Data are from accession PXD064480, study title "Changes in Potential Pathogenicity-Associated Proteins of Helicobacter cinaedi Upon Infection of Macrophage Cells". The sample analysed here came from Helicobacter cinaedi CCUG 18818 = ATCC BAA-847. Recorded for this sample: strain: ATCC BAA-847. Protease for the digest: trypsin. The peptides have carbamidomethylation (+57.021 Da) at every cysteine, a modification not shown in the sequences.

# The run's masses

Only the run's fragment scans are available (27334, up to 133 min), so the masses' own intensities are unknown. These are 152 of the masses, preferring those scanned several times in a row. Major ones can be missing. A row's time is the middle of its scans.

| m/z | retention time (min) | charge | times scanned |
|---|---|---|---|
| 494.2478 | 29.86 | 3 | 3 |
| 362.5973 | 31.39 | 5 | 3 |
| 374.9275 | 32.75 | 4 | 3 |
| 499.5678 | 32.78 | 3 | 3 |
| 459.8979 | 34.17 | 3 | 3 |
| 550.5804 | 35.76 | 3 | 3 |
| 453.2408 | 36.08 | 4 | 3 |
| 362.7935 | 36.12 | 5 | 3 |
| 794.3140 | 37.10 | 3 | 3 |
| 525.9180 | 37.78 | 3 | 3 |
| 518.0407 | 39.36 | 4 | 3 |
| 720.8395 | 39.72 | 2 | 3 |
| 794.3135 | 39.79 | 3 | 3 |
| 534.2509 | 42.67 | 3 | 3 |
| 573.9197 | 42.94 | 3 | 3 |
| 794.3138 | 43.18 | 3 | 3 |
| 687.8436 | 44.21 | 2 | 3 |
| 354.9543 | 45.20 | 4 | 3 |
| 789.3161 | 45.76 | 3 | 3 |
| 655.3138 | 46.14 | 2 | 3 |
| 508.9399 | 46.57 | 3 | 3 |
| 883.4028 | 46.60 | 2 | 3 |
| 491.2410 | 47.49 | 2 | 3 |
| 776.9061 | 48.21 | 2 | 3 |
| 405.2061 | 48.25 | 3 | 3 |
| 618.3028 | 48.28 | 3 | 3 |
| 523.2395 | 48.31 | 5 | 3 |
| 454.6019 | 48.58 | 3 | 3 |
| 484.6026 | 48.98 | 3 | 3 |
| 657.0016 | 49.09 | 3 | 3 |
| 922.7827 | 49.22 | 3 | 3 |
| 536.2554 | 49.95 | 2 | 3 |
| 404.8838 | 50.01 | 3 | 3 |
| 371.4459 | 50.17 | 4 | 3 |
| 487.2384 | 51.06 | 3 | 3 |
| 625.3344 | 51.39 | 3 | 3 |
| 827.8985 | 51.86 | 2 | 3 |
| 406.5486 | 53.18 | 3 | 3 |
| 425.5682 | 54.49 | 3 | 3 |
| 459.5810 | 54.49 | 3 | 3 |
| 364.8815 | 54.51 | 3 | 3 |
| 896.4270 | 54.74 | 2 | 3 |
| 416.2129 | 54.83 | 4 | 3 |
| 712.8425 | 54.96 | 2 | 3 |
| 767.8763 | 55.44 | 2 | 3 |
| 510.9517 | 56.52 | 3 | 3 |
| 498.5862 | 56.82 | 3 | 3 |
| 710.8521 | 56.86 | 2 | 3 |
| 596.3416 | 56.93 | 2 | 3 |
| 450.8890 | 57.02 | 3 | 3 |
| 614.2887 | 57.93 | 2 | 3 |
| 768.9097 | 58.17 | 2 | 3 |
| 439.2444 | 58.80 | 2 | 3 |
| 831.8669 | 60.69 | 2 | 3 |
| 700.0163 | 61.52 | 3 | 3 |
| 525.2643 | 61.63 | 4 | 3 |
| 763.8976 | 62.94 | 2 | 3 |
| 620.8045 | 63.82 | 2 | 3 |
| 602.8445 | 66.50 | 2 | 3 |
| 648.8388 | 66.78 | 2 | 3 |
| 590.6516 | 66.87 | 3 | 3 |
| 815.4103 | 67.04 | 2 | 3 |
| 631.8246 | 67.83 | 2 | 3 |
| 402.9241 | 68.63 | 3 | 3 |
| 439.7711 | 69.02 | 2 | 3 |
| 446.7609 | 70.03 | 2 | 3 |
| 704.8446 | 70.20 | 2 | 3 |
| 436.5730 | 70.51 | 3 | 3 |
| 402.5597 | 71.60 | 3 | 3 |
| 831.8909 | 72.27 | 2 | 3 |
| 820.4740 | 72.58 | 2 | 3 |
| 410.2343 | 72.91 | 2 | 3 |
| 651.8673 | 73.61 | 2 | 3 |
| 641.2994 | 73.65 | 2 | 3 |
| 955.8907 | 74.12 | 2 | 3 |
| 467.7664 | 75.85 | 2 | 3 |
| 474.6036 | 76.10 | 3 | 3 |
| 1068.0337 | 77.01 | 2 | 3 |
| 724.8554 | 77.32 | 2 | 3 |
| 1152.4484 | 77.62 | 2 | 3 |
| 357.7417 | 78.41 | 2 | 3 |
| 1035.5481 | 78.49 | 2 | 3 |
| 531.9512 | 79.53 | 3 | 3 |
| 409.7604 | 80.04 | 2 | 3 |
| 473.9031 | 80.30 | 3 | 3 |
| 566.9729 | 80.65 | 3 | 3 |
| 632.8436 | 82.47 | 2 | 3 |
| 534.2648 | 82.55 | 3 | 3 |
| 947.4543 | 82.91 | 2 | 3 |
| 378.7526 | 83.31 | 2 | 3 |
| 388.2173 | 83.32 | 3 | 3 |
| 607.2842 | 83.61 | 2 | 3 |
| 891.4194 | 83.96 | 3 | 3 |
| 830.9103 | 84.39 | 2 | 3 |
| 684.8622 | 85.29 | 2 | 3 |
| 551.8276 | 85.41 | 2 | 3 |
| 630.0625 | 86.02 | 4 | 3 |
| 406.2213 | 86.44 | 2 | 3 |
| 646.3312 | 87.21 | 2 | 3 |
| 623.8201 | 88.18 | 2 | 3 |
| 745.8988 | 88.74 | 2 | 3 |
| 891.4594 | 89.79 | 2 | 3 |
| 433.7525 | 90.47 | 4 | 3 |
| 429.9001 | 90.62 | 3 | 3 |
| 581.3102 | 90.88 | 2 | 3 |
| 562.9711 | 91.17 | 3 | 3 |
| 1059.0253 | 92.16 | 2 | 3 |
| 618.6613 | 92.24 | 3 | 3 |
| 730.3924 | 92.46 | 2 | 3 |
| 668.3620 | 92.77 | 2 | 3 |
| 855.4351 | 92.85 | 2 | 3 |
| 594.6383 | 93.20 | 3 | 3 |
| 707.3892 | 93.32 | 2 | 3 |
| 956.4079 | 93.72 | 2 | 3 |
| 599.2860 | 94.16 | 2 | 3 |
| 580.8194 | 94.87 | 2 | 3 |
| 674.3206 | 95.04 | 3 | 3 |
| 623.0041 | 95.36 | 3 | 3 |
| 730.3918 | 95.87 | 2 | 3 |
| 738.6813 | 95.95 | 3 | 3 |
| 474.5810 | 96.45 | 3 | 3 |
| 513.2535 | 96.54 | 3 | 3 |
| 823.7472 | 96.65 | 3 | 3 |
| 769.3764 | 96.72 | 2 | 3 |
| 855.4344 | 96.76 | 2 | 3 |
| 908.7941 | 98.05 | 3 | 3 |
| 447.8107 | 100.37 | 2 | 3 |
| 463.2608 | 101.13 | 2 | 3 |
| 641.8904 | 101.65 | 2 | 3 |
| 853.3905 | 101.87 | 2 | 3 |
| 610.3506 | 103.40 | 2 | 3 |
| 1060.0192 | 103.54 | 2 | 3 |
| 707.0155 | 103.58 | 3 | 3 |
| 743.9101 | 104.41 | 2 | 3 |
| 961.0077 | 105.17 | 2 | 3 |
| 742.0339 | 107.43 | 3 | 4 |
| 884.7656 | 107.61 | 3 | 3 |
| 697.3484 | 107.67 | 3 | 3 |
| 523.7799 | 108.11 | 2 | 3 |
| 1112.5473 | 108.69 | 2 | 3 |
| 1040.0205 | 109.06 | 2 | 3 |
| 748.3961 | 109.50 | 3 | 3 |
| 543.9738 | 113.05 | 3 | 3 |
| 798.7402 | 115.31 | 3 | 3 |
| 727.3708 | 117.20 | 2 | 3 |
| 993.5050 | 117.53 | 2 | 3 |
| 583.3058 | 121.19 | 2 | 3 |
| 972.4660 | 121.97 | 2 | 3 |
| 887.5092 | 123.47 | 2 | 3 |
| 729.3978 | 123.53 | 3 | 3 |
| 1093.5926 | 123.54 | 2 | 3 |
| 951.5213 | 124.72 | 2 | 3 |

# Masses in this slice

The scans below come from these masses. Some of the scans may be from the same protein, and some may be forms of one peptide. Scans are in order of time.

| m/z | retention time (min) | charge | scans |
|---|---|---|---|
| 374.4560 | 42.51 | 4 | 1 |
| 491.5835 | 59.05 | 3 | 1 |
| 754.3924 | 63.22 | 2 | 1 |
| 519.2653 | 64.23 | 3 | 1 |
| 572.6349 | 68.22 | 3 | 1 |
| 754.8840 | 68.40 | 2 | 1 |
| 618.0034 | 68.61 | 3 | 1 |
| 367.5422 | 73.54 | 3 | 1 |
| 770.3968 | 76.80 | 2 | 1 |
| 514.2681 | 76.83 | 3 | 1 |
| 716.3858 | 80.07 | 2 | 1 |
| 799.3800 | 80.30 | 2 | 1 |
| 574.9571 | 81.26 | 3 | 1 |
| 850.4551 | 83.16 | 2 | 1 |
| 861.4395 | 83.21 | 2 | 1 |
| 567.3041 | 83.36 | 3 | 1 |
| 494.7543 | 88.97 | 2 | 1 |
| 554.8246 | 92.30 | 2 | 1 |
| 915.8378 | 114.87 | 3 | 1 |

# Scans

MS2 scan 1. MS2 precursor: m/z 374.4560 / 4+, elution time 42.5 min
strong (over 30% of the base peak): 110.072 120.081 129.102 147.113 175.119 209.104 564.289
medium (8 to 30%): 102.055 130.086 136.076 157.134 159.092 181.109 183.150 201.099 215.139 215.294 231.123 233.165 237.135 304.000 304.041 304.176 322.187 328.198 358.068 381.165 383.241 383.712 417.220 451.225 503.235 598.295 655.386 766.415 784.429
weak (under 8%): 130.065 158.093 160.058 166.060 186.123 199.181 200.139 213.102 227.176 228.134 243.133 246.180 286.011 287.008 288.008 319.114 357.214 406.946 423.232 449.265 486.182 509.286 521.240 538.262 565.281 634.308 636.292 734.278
Match: HAIEFLESGKHVK
Probability: 0.99
Alternatives: -
From: Translation initiation factor IF-3 (infC, A0AAI8QHA3)
Matched peaks: 102.055 = immonium E; 110.072 = immonium H; 120.081 = immonium F; 129.102 = y1-H2O; 130.086 = y1-NH3; 147.113 = y1; 181.109 = a2; 186.123 = int. GK; 209.104 = b2; 215.139 = int. IE-CO; 237.135 = int. HV; 243.133 = int. IE; 246.180 = y2; 304.176 = b3-H2O; 322.187 = b3; 328.198 = y6++; 383.241 = y3; 383.712 = y7-H2O++; 417.220 = b11+++; 423.232 = a4; 449.265 = y8++; 451.225 = b4; 598.295 = b5; 655.386 = y6; 766.415 = y7-H2O; 784.429 = y7

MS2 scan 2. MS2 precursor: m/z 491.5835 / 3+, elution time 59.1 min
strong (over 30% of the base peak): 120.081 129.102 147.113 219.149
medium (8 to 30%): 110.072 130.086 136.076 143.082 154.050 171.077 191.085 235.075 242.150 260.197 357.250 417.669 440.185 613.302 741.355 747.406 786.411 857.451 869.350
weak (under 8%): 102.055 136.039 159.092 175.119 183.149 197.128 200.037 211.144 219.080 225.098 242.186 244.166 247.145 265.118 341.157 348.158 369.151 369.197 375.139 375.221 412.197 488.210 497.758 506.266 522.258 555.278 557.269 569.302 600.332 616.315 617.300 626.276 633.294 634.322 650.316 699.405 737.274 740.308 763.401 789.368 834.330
Match: FVSGSHAWNEPLK selected as M+1
Probability: 0.99
Alternatives: -
From: Beta-lactamase domain-containing protein (HCBAA847_0183, A0AAI8QG91)
Matched peaks: 102.055 = immonium E; 110.072 = immonium H; 120.081 = immonium F; 129.102 = y1-H2O; 130.086 = y1-NH3; 147.113 = y1; 159.092 = immonium W; 183.149 = int. PL-CO; 211.144 = int. PL; 219.149 = a2; 225.098 = int. SH; 242.186 = y2-H2O; 247.145 = b2; 260.197 = y2; 357.250 = y3; 369.151 = int. SGSH; 497.758 = y8++; 600.332 = y5; 613.302 = y11++; 786.411 = y6; 857.451 = y7

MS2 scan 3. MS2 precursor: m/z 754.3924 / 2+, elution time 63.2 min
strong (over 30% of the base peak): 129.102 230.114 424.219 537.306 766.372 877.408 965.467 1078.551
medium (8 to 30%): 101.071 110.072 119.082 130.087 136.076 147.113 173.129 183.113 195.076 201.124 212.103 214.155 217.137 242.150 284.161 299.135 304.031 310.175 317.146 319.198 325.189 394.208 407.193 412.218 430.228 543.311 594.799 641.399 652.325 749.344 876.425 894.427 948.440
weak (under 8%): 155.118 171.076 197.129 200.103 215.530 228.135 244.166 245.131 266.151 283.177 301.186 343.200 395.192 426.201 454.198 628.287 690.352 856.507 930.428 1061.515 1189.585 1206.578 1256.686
Match: LSTQIAQNDINYK
Probability: 0.99
Alternatives: -
From: Translation initiation factor IF-3 (infC, A0AAI8QHA3)
Matched peaks: 101.071 = immonium Q; 129.102 = y1-H2O; 130.087 = y1-NH3; 136.076 = immonium Y; 147.113 = y1; 173.129 = a2; 183.113 = b2-H2O; 200.103 = int. AQ; 201.124 = b2; 212.103 = int. TQ-H2O; 214.155 = int. QI-CO; 228.135 = int. IN; 230.114 = int. TQ; 242.150 = int. QI; 284.161 = b3-H2O; 299.135 = int. STQ-H2O; 310.175 = y2; 317.146 = int. STQ; 325.189 = int. TQI-H2O; 343.200 = int. TQI; 407.193 = y3-NH3; 412.218 = b4-H2O; 424.219 = y3; 430.228 = b4; 537.306 = y4; 543.311 = b5; 594.799 = y10-H2O++; 652.325 = y5; 749.344 = y6-NH3; 766.372 = y6; 876.425 = y7-H2O; 877.408 = y7-NH3; 894.427 = y7; 948.440 = y8-NH3; 965.467 = y8; 1061.515 = y9-NH3; 1078.551 = y9; 1189.585 = y10-NH3

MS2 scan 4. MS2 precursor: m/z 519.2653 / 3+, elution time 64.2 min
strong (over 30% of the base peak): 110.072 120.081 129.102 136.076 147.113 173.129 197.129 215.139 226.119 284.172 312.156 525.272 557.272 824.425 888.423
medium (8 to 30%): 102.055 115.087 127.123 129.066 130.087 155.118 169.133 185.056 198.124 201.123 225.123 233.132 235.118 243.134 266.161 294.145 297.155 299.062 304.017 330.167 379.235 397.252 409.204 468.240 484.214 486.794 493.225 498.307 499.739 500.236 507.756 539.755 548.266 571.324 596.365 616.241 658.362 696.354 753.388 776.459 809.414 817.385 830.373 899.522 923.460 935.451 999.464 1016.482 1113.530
Match: ELSIPQAGM[+15.9949]DTLHK
Probability: 0.99
Alternatives: -
From: Translation initiation factor IF-3 (infC, A0AAI8QHA3)
Matched peaks: 102.055 = a1; 110.072 = immonium H; 129.066 = int. AG; 129.102 = y1-H2O; 130.087 = y1-NH3; 147.113 = y1; 173.129 = int. LS-CO; 198.124 = int. PQ-CO; 201.123 = int. LS; 215.139 = a2; 225.123 = b2-H2O; 226.119 = int. PQ; 243.134 = b2; 266.161 = y2-H2O; 284.172 = y2; 297.155 = int. PQA; 312.156 = b3-H2O; 330.167 = b3; 397.252 = y3; 409.204 = y7++; 498.307 = y4; 499.739 = y9-H2O++; 500.236 = y9-NH3++; 525.272 = y10-CH4SO++; 548.266 = y10-H2O++; 557.272 = y10++; 616.241 = int. PQAGM[+15.9949]D; 753.388 = y7-CH4SO; 817.385 = y7; 824.425 = y8-CH4SO; 888.423 = y8; 999.464 = y9-NH3; 1016.482 = y9; 1113.530 = y10

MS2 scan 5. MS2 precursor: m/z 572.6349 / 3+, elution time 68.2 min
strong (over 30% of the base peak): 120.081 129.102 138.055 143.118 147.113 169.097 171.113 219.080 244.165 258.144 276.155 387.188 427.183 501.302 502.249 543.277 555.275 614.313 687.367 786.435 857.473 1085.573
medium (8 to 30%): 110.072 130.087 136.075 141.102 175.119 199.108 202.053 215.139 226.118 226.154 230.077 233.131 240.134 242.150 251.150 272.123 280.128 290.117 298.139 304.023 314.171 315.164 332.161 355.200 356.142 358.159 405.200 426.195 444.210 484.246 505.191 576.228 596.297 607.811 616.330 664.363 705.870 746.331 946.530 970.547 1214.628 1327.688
Match: VAAM[+15.9949]LEDIAVADKEPK
Probability: 0.99
Alternatives: -
From: Translation initiation factor IF-3 (infC, A0AAI8QHA3)
Matched peaks: 129.102 = y1-H2O; 130.087 = y1-NH3; 143.118 = a2; 147.113 = y1; 171.113 = b2; 226.154 = y2-H2O; 242.150 = b3; 244.165 = y2; 290.117 = int. AAM[+15.9949]; 315.164 = int. ADK; 332.161 = int. AM[+15.9949]L; 355.200 = y3-H2O; 358.159 = int. LED; 444.210 = int. ADKE; 501.302 = y4; 607.811 = y11++; 616.330 = y5; 664.363 = y12++; 687.367 = y6; 746.331 = b7; 786.435 = y7; 857.473 = y8; 970.547 = y9; 1085.573 = y10; 1214.628 = y11

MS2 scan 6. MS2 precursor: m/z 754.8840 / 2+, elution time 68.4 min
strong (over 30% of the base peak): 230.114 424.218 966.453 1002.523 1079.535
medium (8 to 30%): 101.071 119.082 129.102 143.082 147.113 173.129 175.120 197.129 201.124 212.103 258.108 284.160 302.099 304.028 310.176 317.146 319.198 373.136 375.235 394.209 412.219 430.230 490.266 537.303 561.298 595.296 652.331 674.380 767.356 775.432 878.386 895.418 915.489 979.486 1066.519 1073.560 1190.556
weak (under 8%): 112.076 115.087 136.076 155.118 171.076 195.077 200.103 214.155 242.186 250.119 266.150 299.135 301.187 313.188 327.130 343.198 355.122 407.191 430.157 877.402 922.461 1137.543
Compared with scan 3, this peptide measures about 0.98 Da heavier. Shared peaks include scan 3's b2, b4, y1, y2, y3, y4 and y5. Shifted by that mass: that scan's y6 to 767.356, y7 to 895.418, y8 to 966.453, y9 to 1079.535.
Match: LSTQIAQN[+0.9840]DINYK
Probability: 0.99
Alternatives: -
From: Translation initiation factor IF-3 (infC, A0AAI8QHA3)
Matched peaks: 101.071 = immonium Q; 129.102 = y1-H2O; 136.076 = immonium Y; 147.113 = y1; 173.129 = a2; 200.103 = int. AQ; 201.124 = b2; 212.103 = int. TQ-H2O; 230.114 = int. TQ; 284.160 = b3-H2O; 299.135 = int. STQ-H2O; 310.176 = y2; 313.188 = int. QIA; 317.146 = int. STQ; 343.198 = int. TQI; 407.191 = y3-NH3; 412.219 = b4-H2O; 424.218 = y3; 430.157 = int. AQN[+0.9840]D; 430.230 = b4; 537.303 = y4; 595.296 = y10-H2O++; 652.331 = y5; 767.356 = y6; 877.402 = y7-H2O; 878.386 = y7-NH3; 895.418 = y7; 966.453 = y8; 1079.535 = y9

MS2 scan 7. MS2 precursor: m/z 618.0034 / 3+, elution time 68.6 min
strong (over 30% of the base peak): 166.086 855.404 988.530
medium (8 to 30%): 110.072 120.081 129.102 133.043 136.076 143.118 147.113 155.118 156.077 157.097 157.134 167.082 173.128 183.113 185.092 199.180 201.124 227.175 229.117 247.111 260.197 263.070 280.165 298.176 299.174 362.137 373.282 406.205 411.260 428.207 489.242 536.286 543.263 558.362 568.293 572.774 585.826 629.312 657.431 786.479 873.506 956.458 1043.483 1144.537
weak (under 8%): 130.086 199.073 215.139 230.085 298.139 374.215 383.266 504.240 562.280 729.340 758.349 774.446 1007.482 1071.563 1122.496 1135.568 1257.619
Match: LAPSIIITSTPSQHSSGR
Probability: 0.90
Alternatives: -
From: Beta-lactamase domain-containing protein (HCBAA847_0183, A0AAI8QG91)
Matched peaks: 110.072 = immonium H; 157.134 = a2; 280.165 = int. PSI-H2O; 298.176 = int. PSI; 406.205 = y4; 411.260 = int. PSII; 428.207 = y8++; 543.263 = y5; 572.774 = y11++; 629.312 = y12++; 758.349 = y7; 855.404 = y8; 956.458 = y9; 1043.483 = y10; 1144.537 = y11; 1257.619 = y12
Looks chimeric with: VM[+15.9949]DSEVGQILK, charge 2, m/z 617.82; its peaks: 147.113 = y1; 247.111 = b2; 260.197 = y2; 362.137 = b3; 373.282 = y3; 558.362 = y5; 657.431 = y6; 873.506 = y8; 988.530 = y9; 1135.568 = y10

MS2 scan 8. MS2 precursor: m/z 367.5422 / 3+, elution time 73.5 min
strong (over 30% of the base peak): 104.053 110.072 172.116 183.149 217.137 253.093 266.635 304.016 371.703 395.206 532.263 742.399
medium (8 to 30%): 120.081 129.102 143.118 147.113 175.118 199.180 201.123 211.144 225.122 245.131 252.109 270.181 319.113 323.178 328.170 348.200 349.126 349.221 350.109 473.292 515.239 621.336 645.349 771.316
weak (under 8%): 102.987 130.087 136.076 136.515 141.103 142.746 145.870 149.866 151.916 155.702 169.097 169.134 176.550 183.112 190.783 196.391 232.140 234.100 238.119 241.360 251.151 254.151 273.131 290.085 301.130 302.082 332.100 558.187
Match: MIIPIHYGR selected as M+1
Probability: 0.99
Alternatives: -
From: Beta-lactamase domain-containing protein (HCBAA847_0183, A0AAI8QG91)
Matched peaks: 104.053 = immonium M; 110.072 = immonium H; 136.076 = immonium Y; 175.118 = y1; 183.149 = int. IP-CO; 211.144 = int. IP; 217.137 = a2; 232.140 = y2; 245.131 = b2; 251.151 = int. IH; 266.635 = y4++; 301.130 = int. HY; 323.178 = y5++; 371.703 = y6++; 395.206 = y3; 515.239 = y4-NH3; 532.263 = y4; 645.349 = y5; 742.399 = y6

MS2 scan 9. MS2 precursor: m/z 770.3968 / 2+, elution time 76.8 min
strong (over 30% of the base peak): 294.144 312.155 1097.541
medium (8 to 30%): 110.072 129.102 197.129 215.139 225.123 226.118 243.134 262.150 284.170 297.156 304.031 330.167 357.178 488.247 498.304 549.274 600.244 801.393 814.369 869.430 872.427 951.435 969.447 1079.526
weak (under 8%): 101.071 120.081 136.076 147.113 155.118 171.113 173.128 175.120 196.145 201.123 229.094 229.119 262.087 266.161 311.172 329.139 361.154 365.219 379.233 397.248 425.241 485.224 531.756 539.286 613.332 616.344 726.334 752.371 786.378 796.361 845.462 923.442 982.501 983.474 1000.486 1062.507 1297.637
Compared with scan 4, the neutral mass is about 16.00 Da lighter. Shared peaks include scan 4's b2, b3, y1, y2 and y4. Moved by the same mass, divided by the ion's charge: scan 4's y7 to 801.393, y8 to 872.427, y9 to 1000.486, y10 to 1097.541, y10++ to 549.274.
Match: ELSIPQAGMDTLHK
Probability: 0.99
Alternatives: -
From: Translation initiation factor IF-3 (infC, A0AAI8QHA3)
Matched peaks: 101.071 = immonium Q; 110.072 = immonium H; 129.102 = y1-H2O; 147.113 = y1; 173.128 = int. LS-CO; 201.123 = int. LS; 215.139 = a2; 225.123 = b2-H2O; 226.118 = int. PQ; 243.134 = b2; 266.161 = y2-H2O; 284.170 = y2; 297.156 = int. PQA; 312.155 = b3-H2O; 330.167 = b3; 425.241 = b4-H2O; 498.304 = y4; 549.274 = y10++; 600.244 = int. PQAGMD; 613.332 = y5; 801.393 = y7; 872.427 = y8; 1000.486 = y9; 1079.526 = y10-H2O; 1097.541 = y10

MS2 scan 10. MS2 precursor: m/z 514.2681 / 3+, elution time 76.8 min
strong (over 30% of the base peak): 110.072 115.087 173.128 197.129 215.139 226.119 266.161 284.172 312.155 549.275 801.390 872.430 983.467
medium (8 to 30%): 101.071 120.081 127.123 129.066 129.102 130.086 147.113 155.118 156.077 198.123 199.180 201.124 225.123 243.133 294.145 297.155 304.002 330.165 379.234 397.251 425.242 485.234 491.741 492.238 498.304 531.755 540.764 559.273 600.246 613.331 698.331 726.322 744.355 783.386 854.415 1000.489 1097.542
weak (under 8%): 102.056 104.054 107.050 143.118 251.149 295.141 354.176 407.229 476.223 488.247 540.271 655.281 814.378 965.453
Match: ELSIPQAGMDTLHK selected as M+1
Probability: 0.99
Alternatives: -
From: Translation initiation factor IF-3 (infC, A0AAI8QHA3)
Matched peaks: 101.071 = immonium Q; 102.056 = a1; 104.054 = immonium M; 110.072 = immonium H; 129.066 = int. AG; 129.102 = y1-H2O; 130.086 = y1-NH3; 147.113 = y1; 173.128 = int. LS-CO; 198.123 = int. PQ-CO; 201.124 = int. LS; 215.139 = a2; 225.123 = b2-H2O; 226.119 = int. PQ; 243.133 = b2; 251.149 = int. LH; 266.161 = y2-H2O; 284.172 = y2; 297.155 = int. PQA; 312.155 = b3-H2O; 330.165 = b3; 354.176 = int. PQAG; 425.242 = b4-H2O; 491.741 = y9-H2O++; 492.238 = y9-NH3++; 498.304 = y4; 540.271 = y10-H2O++; 540.764 = y10-NH3++; 549.275 = y10++; 600.246 = int. PQAGMD; 613.331 = y5; 783.386 = y7-H2O; 801.390 = y7; 854.415 = y8-H2O; 872.430 = y8; 983.467 = y9-NH3; 1000.489 = y9; 1097.542 = y10

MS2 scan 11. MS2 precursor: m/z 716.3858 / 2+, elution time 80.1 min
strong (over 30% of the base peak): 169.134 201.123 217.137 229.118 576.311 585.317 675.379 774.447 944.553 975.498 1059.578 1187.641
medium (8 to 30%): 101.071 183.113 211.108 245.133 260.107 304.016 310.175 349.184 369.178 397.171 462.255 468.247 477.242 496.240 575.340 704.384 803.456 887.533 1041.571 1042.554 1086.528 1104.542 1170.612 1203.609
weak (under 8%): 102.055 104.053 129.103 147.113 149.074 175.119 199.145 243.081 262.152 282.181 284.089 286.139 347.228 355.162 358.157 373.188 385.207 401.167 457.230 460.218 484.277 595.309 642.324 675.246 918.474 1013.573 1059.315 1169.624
Match: not identified
A peptide near this m/z would explain some peaks: EVVEGDVELDSIK, charge 2, m/z 716.36; its peaks: 147.113 = y1; 229.118 = b2; 347.228 = y3; 457.230 = b4; 462.255 = y4; 575.340 = y5; 704.384 = y6; 803.456 = y7; 918.474 = y8; 975.498 = y9; 1104.542 = y10; 1203.609 = y11

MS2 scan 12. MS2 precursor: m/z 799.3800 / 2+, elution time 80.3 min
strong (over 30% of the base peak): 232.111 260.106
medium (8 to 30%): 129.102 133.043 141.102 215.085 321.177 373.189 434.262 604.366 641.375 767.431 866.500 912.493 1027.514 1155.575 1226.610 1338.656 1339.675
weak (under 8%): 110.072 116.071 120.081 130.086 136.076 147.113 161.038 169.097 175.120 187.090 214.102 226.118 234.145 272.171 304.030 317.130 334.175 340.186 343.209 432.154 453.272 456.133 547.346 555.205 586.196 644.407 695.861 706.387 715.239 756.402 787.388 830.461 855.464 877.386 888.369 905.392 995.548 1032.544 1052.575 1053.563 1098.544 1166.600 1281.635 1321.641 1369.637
Match: CVGDNGEVYGIISSK
Probability: 0.99
Alternatives: -
From: Translation initiation factor IF-3 (infC, A0AAI8QHA3)
Matched peaks: 129.102 = y1-H2O; 130.086 = y1-NH3; 133.043 = a1; 136.076 = immonium Y; 147.113 = y1; 232.111 = a2; 234.145 = y2; 260.106 = b2; 317.130 = b3; 321.177 = y3; 334.175 = int. YGI; 432.154 = b4; 434.262 = y4; 547.346 = y5; 586.196 = b6-NH3; 604.366 = y6; 715.239 = b7-NH3; 767.431 = y7; 866.500 = y8; 995.548 = y9; 1166.600 = y11; 1281.635 = y12; 1338.656 = y13

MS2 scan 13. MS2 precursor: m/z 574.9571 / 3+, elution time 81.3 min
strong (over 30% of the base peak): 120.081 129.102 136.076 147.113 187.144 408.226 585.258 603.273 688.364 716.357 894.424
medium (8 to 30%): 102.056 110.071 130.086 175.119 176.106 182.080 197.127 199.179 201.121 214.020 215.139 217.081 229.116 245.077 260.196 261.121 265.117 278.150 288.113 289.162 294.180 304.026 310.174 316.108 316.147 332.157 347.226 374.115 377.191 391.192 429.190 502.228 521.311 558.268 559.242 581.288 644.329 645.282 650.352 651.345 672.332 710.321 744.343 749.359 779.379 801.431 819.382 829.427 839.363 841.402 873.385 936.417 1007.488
Match: SREETLLN[+0.9840]EEINFK
Probability: 0.90
Alternatives: -
From: Translation initiation factor IF-3 (infC, A0AAI8QHA3)
Matched peaks: 102.056 = immonium E; 120.081 = immonium F; 129.102 = y1-H2O; 130.086 = y1-NH3; 147.113 = y1; 294.180 = y2; 391.192 = y3-NH3; 408.226 = y3; 502.228 = b4; 521.311 = y4; 585.258 = b5-H2O; 603.273 = b5; 650.352 = y5; 688.364 = a6; 716.357 = b6; 779.379 = y6; 829.427 = b7; 894.424 = y7; 1007.488 = y8

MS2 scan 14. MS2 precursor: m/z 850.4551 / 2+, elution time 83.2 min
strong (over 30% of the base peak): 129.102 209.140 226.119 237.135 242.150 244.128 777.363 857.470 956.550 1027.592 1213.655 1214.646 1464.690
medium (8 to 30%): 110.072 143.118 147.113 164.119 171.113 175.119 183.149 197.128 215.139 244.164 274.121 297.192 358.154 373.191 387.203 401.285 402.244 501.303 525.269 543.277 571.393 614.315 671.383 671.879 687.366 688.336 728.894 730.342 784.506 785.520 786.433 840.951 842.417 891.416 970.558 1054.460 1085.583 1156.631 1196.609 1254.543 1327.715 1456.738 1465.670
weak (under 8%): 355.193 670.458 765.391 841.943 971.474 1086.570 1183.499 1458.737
Relative to scan 5, the neutral mass is about 15.99 Da lighter. The peaks in common include scan 5's y1, y2, y4, y6, y7, y8, y9 and y10. Moved by the same mass: that scan's b7 to 730.342.
Match: VAAMLEDIAVADKEPK
Probability: 0.99
Alternatives: -
From: Translation initiation factor IF-3 (infC, A0AAI8QHA3)
Matched peaks: 129.102 = y1-H2O; 143.118 = a2; 147.113 = y1; 171.113 = b2; 242.150 = b3; 244.164 = y2; 274.121 = int. AAM; 355.193 = y3-H2O; 373.191 = b4; 387.203 = int. AAML; 501.303 = y4; 687.366 = y6; 730.342 = b7; 765.391 = y14++; 786.433 = y7; 841.943 = prec-NH3++; 857.470 = y8; 970.558 = y9; 1085.583 = y10; 1196.609 = y11-H2O; 1456.738 = b14; 1458.737 = y13

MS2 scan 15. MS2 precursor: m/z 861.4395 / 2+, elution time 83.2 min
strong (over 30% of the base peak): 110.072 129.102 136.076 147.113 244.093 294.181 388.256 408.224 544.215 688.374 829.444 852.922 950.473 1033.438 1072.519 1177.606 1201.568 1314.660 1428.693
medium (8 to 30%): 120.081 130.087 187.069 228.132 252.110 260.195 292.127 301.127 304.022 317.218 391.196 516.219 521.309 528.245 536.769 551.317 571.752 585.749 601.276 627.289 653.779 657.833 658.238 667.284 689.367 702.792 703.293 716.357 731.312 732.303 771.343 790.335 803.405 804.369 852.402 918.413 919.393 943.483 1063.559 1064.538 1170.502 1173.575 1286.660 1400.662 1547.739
Relative to scan 13, the neutral mass is about 0.99 Da lighter. The peaks in common include scan 13's b6, b7, y1, y2, y3 and y4.
Match: SREETLLNEEINFK
Probability: 0.99
Alternatives: -
From: Translation initiation factor IF-3 (infC, A0AAI8QHA3)
Matched peaks: 120.081 = immonium F; 129.102 = y1-H2O; 130.087 = y1-NH3; 147.113 = y1; 294.181 = y2; 391.196 = y3-NH3; 408.224 = y3; 521.309 = y4; 536.769 = b9++; 657.833 = b11++; 716.357 = b6; 829.444 = b7; 852.922 = prec-NH3++; 943.483 = b8; 1072.519 = b9; 1173.575 = a10; 1201.568 = b10; 1286.660 = a11; 1314.660 = b11; 1428.693 = b12
Looks chimeric with: DAGYHNIFDHYAGLK, charge 2, m/z 860.91; its peaks: 187.069 = b2; 244.093 = b3; 260.195 = y2; 317.218 = y3; 388.256 = y4; 544.215 = b5; 551.317 = y5; 688.374 = y6; 771.343 = b7; 803.405 = y7; 918.413 = b8; 950.473 = y8; 1033.438 = b9; 1063.559 = y9; 1170.502 = b10; 1177.606 = y10

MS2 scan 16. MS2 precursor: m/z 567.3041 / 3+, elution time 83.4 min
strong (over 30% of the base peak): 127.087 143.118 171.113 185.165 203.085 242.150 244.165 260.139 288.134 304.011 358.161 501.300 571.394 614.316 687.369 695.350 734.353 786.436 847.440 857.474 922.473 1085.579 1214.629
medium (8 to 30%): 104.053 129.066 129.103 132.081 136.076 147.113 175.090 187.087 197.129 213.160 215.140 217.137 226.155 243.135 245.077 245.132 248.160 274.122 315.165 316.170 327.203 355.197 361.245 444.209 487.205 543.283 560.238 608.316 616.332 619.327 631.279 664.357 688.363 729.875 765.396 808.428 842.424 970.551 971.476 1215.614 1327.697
Same neutral mass as scan 14, at another charge and at about the same time. Recurring here: scan 14's y2, y4, y6, y7, y8, y9, y10 and y14++.
Match: VAAMLEDIAVADKEPK
Probability: 0.99
Alternatives: -
From: Translation initiation factor IF-3 (infC, A0AAI8QHA3)
Matched peaks: 104.053 = immonium M; 129.103 = y1-H2O; 143.118 = a2; 147.113 = y1; 171.113 = b2; 226.155 = y2-H2O; 242.150 = b3; 244.165 = y2; 274.122 = int. AAM; 315.165 = int. ADK; 316.170 = int. AML; 355.197 = y3-H2O; 358.161 = int. LED; 444.209 = int. ADKE; 501.300 = y4; 616.332 = y5; 664.357 = b13++; 687.369 = y6; 729.875 = y13++; 765.396 = y14++; 786.436 = y7; 857.474 = y8; 970.551 = y9; 1085.579 = y10; 1214.629 = y11; 1327.697 = b13
Looks chimeric with: TWLDEEITK, charge 2, m/z 567.79; its peaks: 248.160 = y2; 288.134 = b2; 361.245 = y3; 619.327 = y5; 734.353 = y6; 847.440 = y7

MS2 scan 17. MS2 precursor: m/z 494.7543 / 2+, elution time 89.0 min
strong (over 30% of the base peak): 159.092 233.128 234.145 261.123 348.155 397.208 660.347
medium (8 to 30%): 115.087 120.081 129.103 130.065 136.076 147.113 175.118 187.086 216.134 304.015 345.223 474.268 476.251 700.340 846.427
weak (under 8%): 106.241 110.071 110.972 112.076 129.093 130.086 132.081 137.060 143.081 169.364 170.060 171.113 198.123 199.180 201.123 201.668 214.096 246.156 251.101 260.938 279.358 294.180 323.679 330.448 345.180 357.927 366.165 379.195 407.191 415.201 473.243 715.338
Match: AAWWEVAR
Probability: 0.99
Alternatives: -
From: Beta-lactamase domain-containing protein (HCBAA847_0183, A0AAI8QG91)
Matched peaks: 115.087 = a2; 143.081 = b2; 159.092 = immonium W; 175.118 = y1; 246.156 = y2; 345.223 = y3; 415.201 = y6-NH3++; 474.268 = y4; 660.347 = y5; 846.427 = y6

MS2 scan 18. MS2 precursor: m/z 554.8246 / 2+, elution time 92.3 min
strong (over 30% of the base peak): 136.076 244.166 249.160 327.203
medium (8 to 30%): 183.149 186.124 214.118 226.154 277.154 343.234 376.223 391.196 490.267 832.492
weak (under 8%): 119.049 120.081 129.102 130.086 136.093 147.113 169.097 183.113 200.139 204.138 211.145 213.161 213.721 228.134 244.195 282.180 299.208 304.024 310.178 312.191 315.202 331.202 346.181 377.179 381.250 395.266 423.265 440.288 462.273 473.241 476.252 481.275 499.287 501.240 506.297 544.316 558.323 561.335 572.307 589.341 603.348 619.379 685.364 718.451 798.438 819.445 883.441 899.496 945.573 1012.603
Match: YLNVLYVPK
Probability: 0.99
Alternatives: -
From: Translation initiation factor IF-3 (infC, A0AAI8QHA3)
Matched peaks: 129.102 = y1-H2O; 130.086 = y1-NH3; 136.076 = immonium Y; 147.113 = y1; 186.124 = int. NV-CO; 200.139 = int. LN-CO; 213.161 = int. VL; 214.118 = int. NV; 226.154 = y2-H2O; 228.134 = int. LN; 244.166 = y2; 249.160 = a2; 277.154 = b2; 327.203 = int. LNV; 343.234 = y3; 376.223 = int. VLY; 391.196 = b3; 440.288 = int. LNVL; 462.273 = a4; 473.241 = b4-NH3; 490.267 = b4; 506.297 = y4; 603.348 = b5; 619.379 = y5; 718.451 = y6; 832.492 = y7; 945.573 = y8

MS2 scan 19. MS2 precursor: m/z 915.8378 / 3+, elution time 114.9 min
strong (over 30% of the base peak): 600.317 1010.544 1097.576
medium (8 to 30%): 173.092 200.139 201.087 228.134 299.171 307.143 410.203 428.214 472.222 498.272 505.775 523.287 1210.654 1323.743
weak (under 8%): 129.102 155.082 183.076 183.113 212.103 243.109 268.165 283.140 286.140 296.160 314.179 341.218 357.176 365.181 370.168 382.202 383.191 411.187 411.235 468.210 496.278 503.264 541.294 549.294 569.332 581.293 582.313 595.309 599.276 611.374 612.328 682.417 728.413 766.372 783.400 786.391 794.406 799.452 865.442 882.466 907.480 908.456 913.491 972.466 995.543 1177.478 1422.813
Match: EALNLANQAGLDLVLISPNAKPPVCK
Probability: 0.99
Alternatives: -
From: Translation initiation factor IF-3 (infC, A0AAI8QHA3)
Matched peaks: 129.102 = y1-H2O; 173.092 = a2; 183.076 = b2-H2O; 200.139 = int. AK; 201.087 = b2; 212.103 = int. PN; 228.134 = int. LN; 243.109 = int. NQ; 283.140 = int. PNA; 286.140 = int. GLD; 296.160 = b3-H2O; 299.171 = int. ALN; 307.143 = y2; 341.218 = int. LNL; 357.176 = int. AGLD; 410.203 = b4-H2O; 411.187 = b4-NH3; 411.235 = int. PNAK; 428.214 = b4; 503.264 = y4; 505.775 = y9++; 523.287 = b5-H2O; 541.294 = b5; 549.294 = y10++; 595.309 = b6-NH3; 600.317 = y5; 728.413 = y6; 799.452 = y7; 913.491 = y8; 1010.544 = y9; 1097.576 = y10; 1210.654 = y11; 1323.743 = y12; 1422.813 = y13

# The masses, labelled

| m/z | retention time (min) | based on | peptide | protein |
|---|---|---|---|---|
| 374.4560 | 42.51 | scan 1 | HAIEFLESGKHVK | infC |
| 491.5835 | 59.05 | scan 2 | FVSGSHAWNEPLK selected as M+1 | Beta-lactamase domain-containing protein (A0AAI8QG91) |
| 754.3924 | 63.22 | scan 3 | LSTQIAQNDINYK | infC |
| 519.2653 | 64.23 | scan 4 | ELSIPQAGM[+15.9949]DTLHK | infC |
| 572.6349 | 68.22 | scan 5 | VAAM[+15.9949]LEDIAVADKEPK | infC |
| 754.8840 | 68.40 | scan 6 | LSTQIAQN[+0.9840]DINYK | infC |
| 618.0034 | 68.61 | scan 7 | LAPSIIITSTPSQHSSGR | Beta-lactamase domain-containing protein (A0AAI8QG91) |
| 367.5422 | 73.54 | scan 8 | MIIPIHYGR selected as M+1 | Beta-lactamase domain-containing protein (A0AAI8QG91) |
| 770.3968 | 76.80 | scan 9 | ELSIPQAGMDTLHK | infC |
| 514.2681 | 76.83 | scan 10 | ELSIPQAGMDTLHK selected as M+1 | infC |
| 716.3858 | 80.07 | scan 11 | unlabelled | - |
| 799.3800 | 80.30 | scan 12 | CVGDNGEVYGIISSK | infC |
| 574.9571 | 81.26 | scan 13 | SREETLLN[+0.9840]EEINFK | infC |
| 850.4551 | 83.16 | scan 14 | VAAMLEDIAVADKEPK | infC |
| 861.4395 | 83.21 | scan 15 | SREETLLNEEINFK | infC |
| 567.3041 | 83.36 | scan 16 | VAAMLEDIAVADKEPK | infC |
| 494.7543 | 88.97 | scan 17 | AAWWEVAR | Beta-lactamase domain-containing protein (A0AAI8QG91) |
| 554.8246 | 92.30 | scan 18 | YLNVLYVPK | infC |
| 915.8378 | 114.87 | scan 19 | EALNLANQAGLDLVLISPNAKPPVCK | infC |

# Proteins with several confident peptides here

- Scans 1, 3, 4, 5, 6, 9, 10, 12, 13, 14, 15, 16, 18 and 19: 8 peptides of Translation initiation factor IF-3 (infC, A0AAI8QHA3). These scans cover residues 2-15, 19-59, 91-103, 106-118, 127-156 and 161-169 of its 174 residues.
- Scans 2, 7, 8 and 17: 4 peptides of Beta-lactamase domain-containing protein (HCBAA847_0183, A0AAI8QG91). These scans cover residues 63-70, 212-229 and 307-328 of its 364 residues.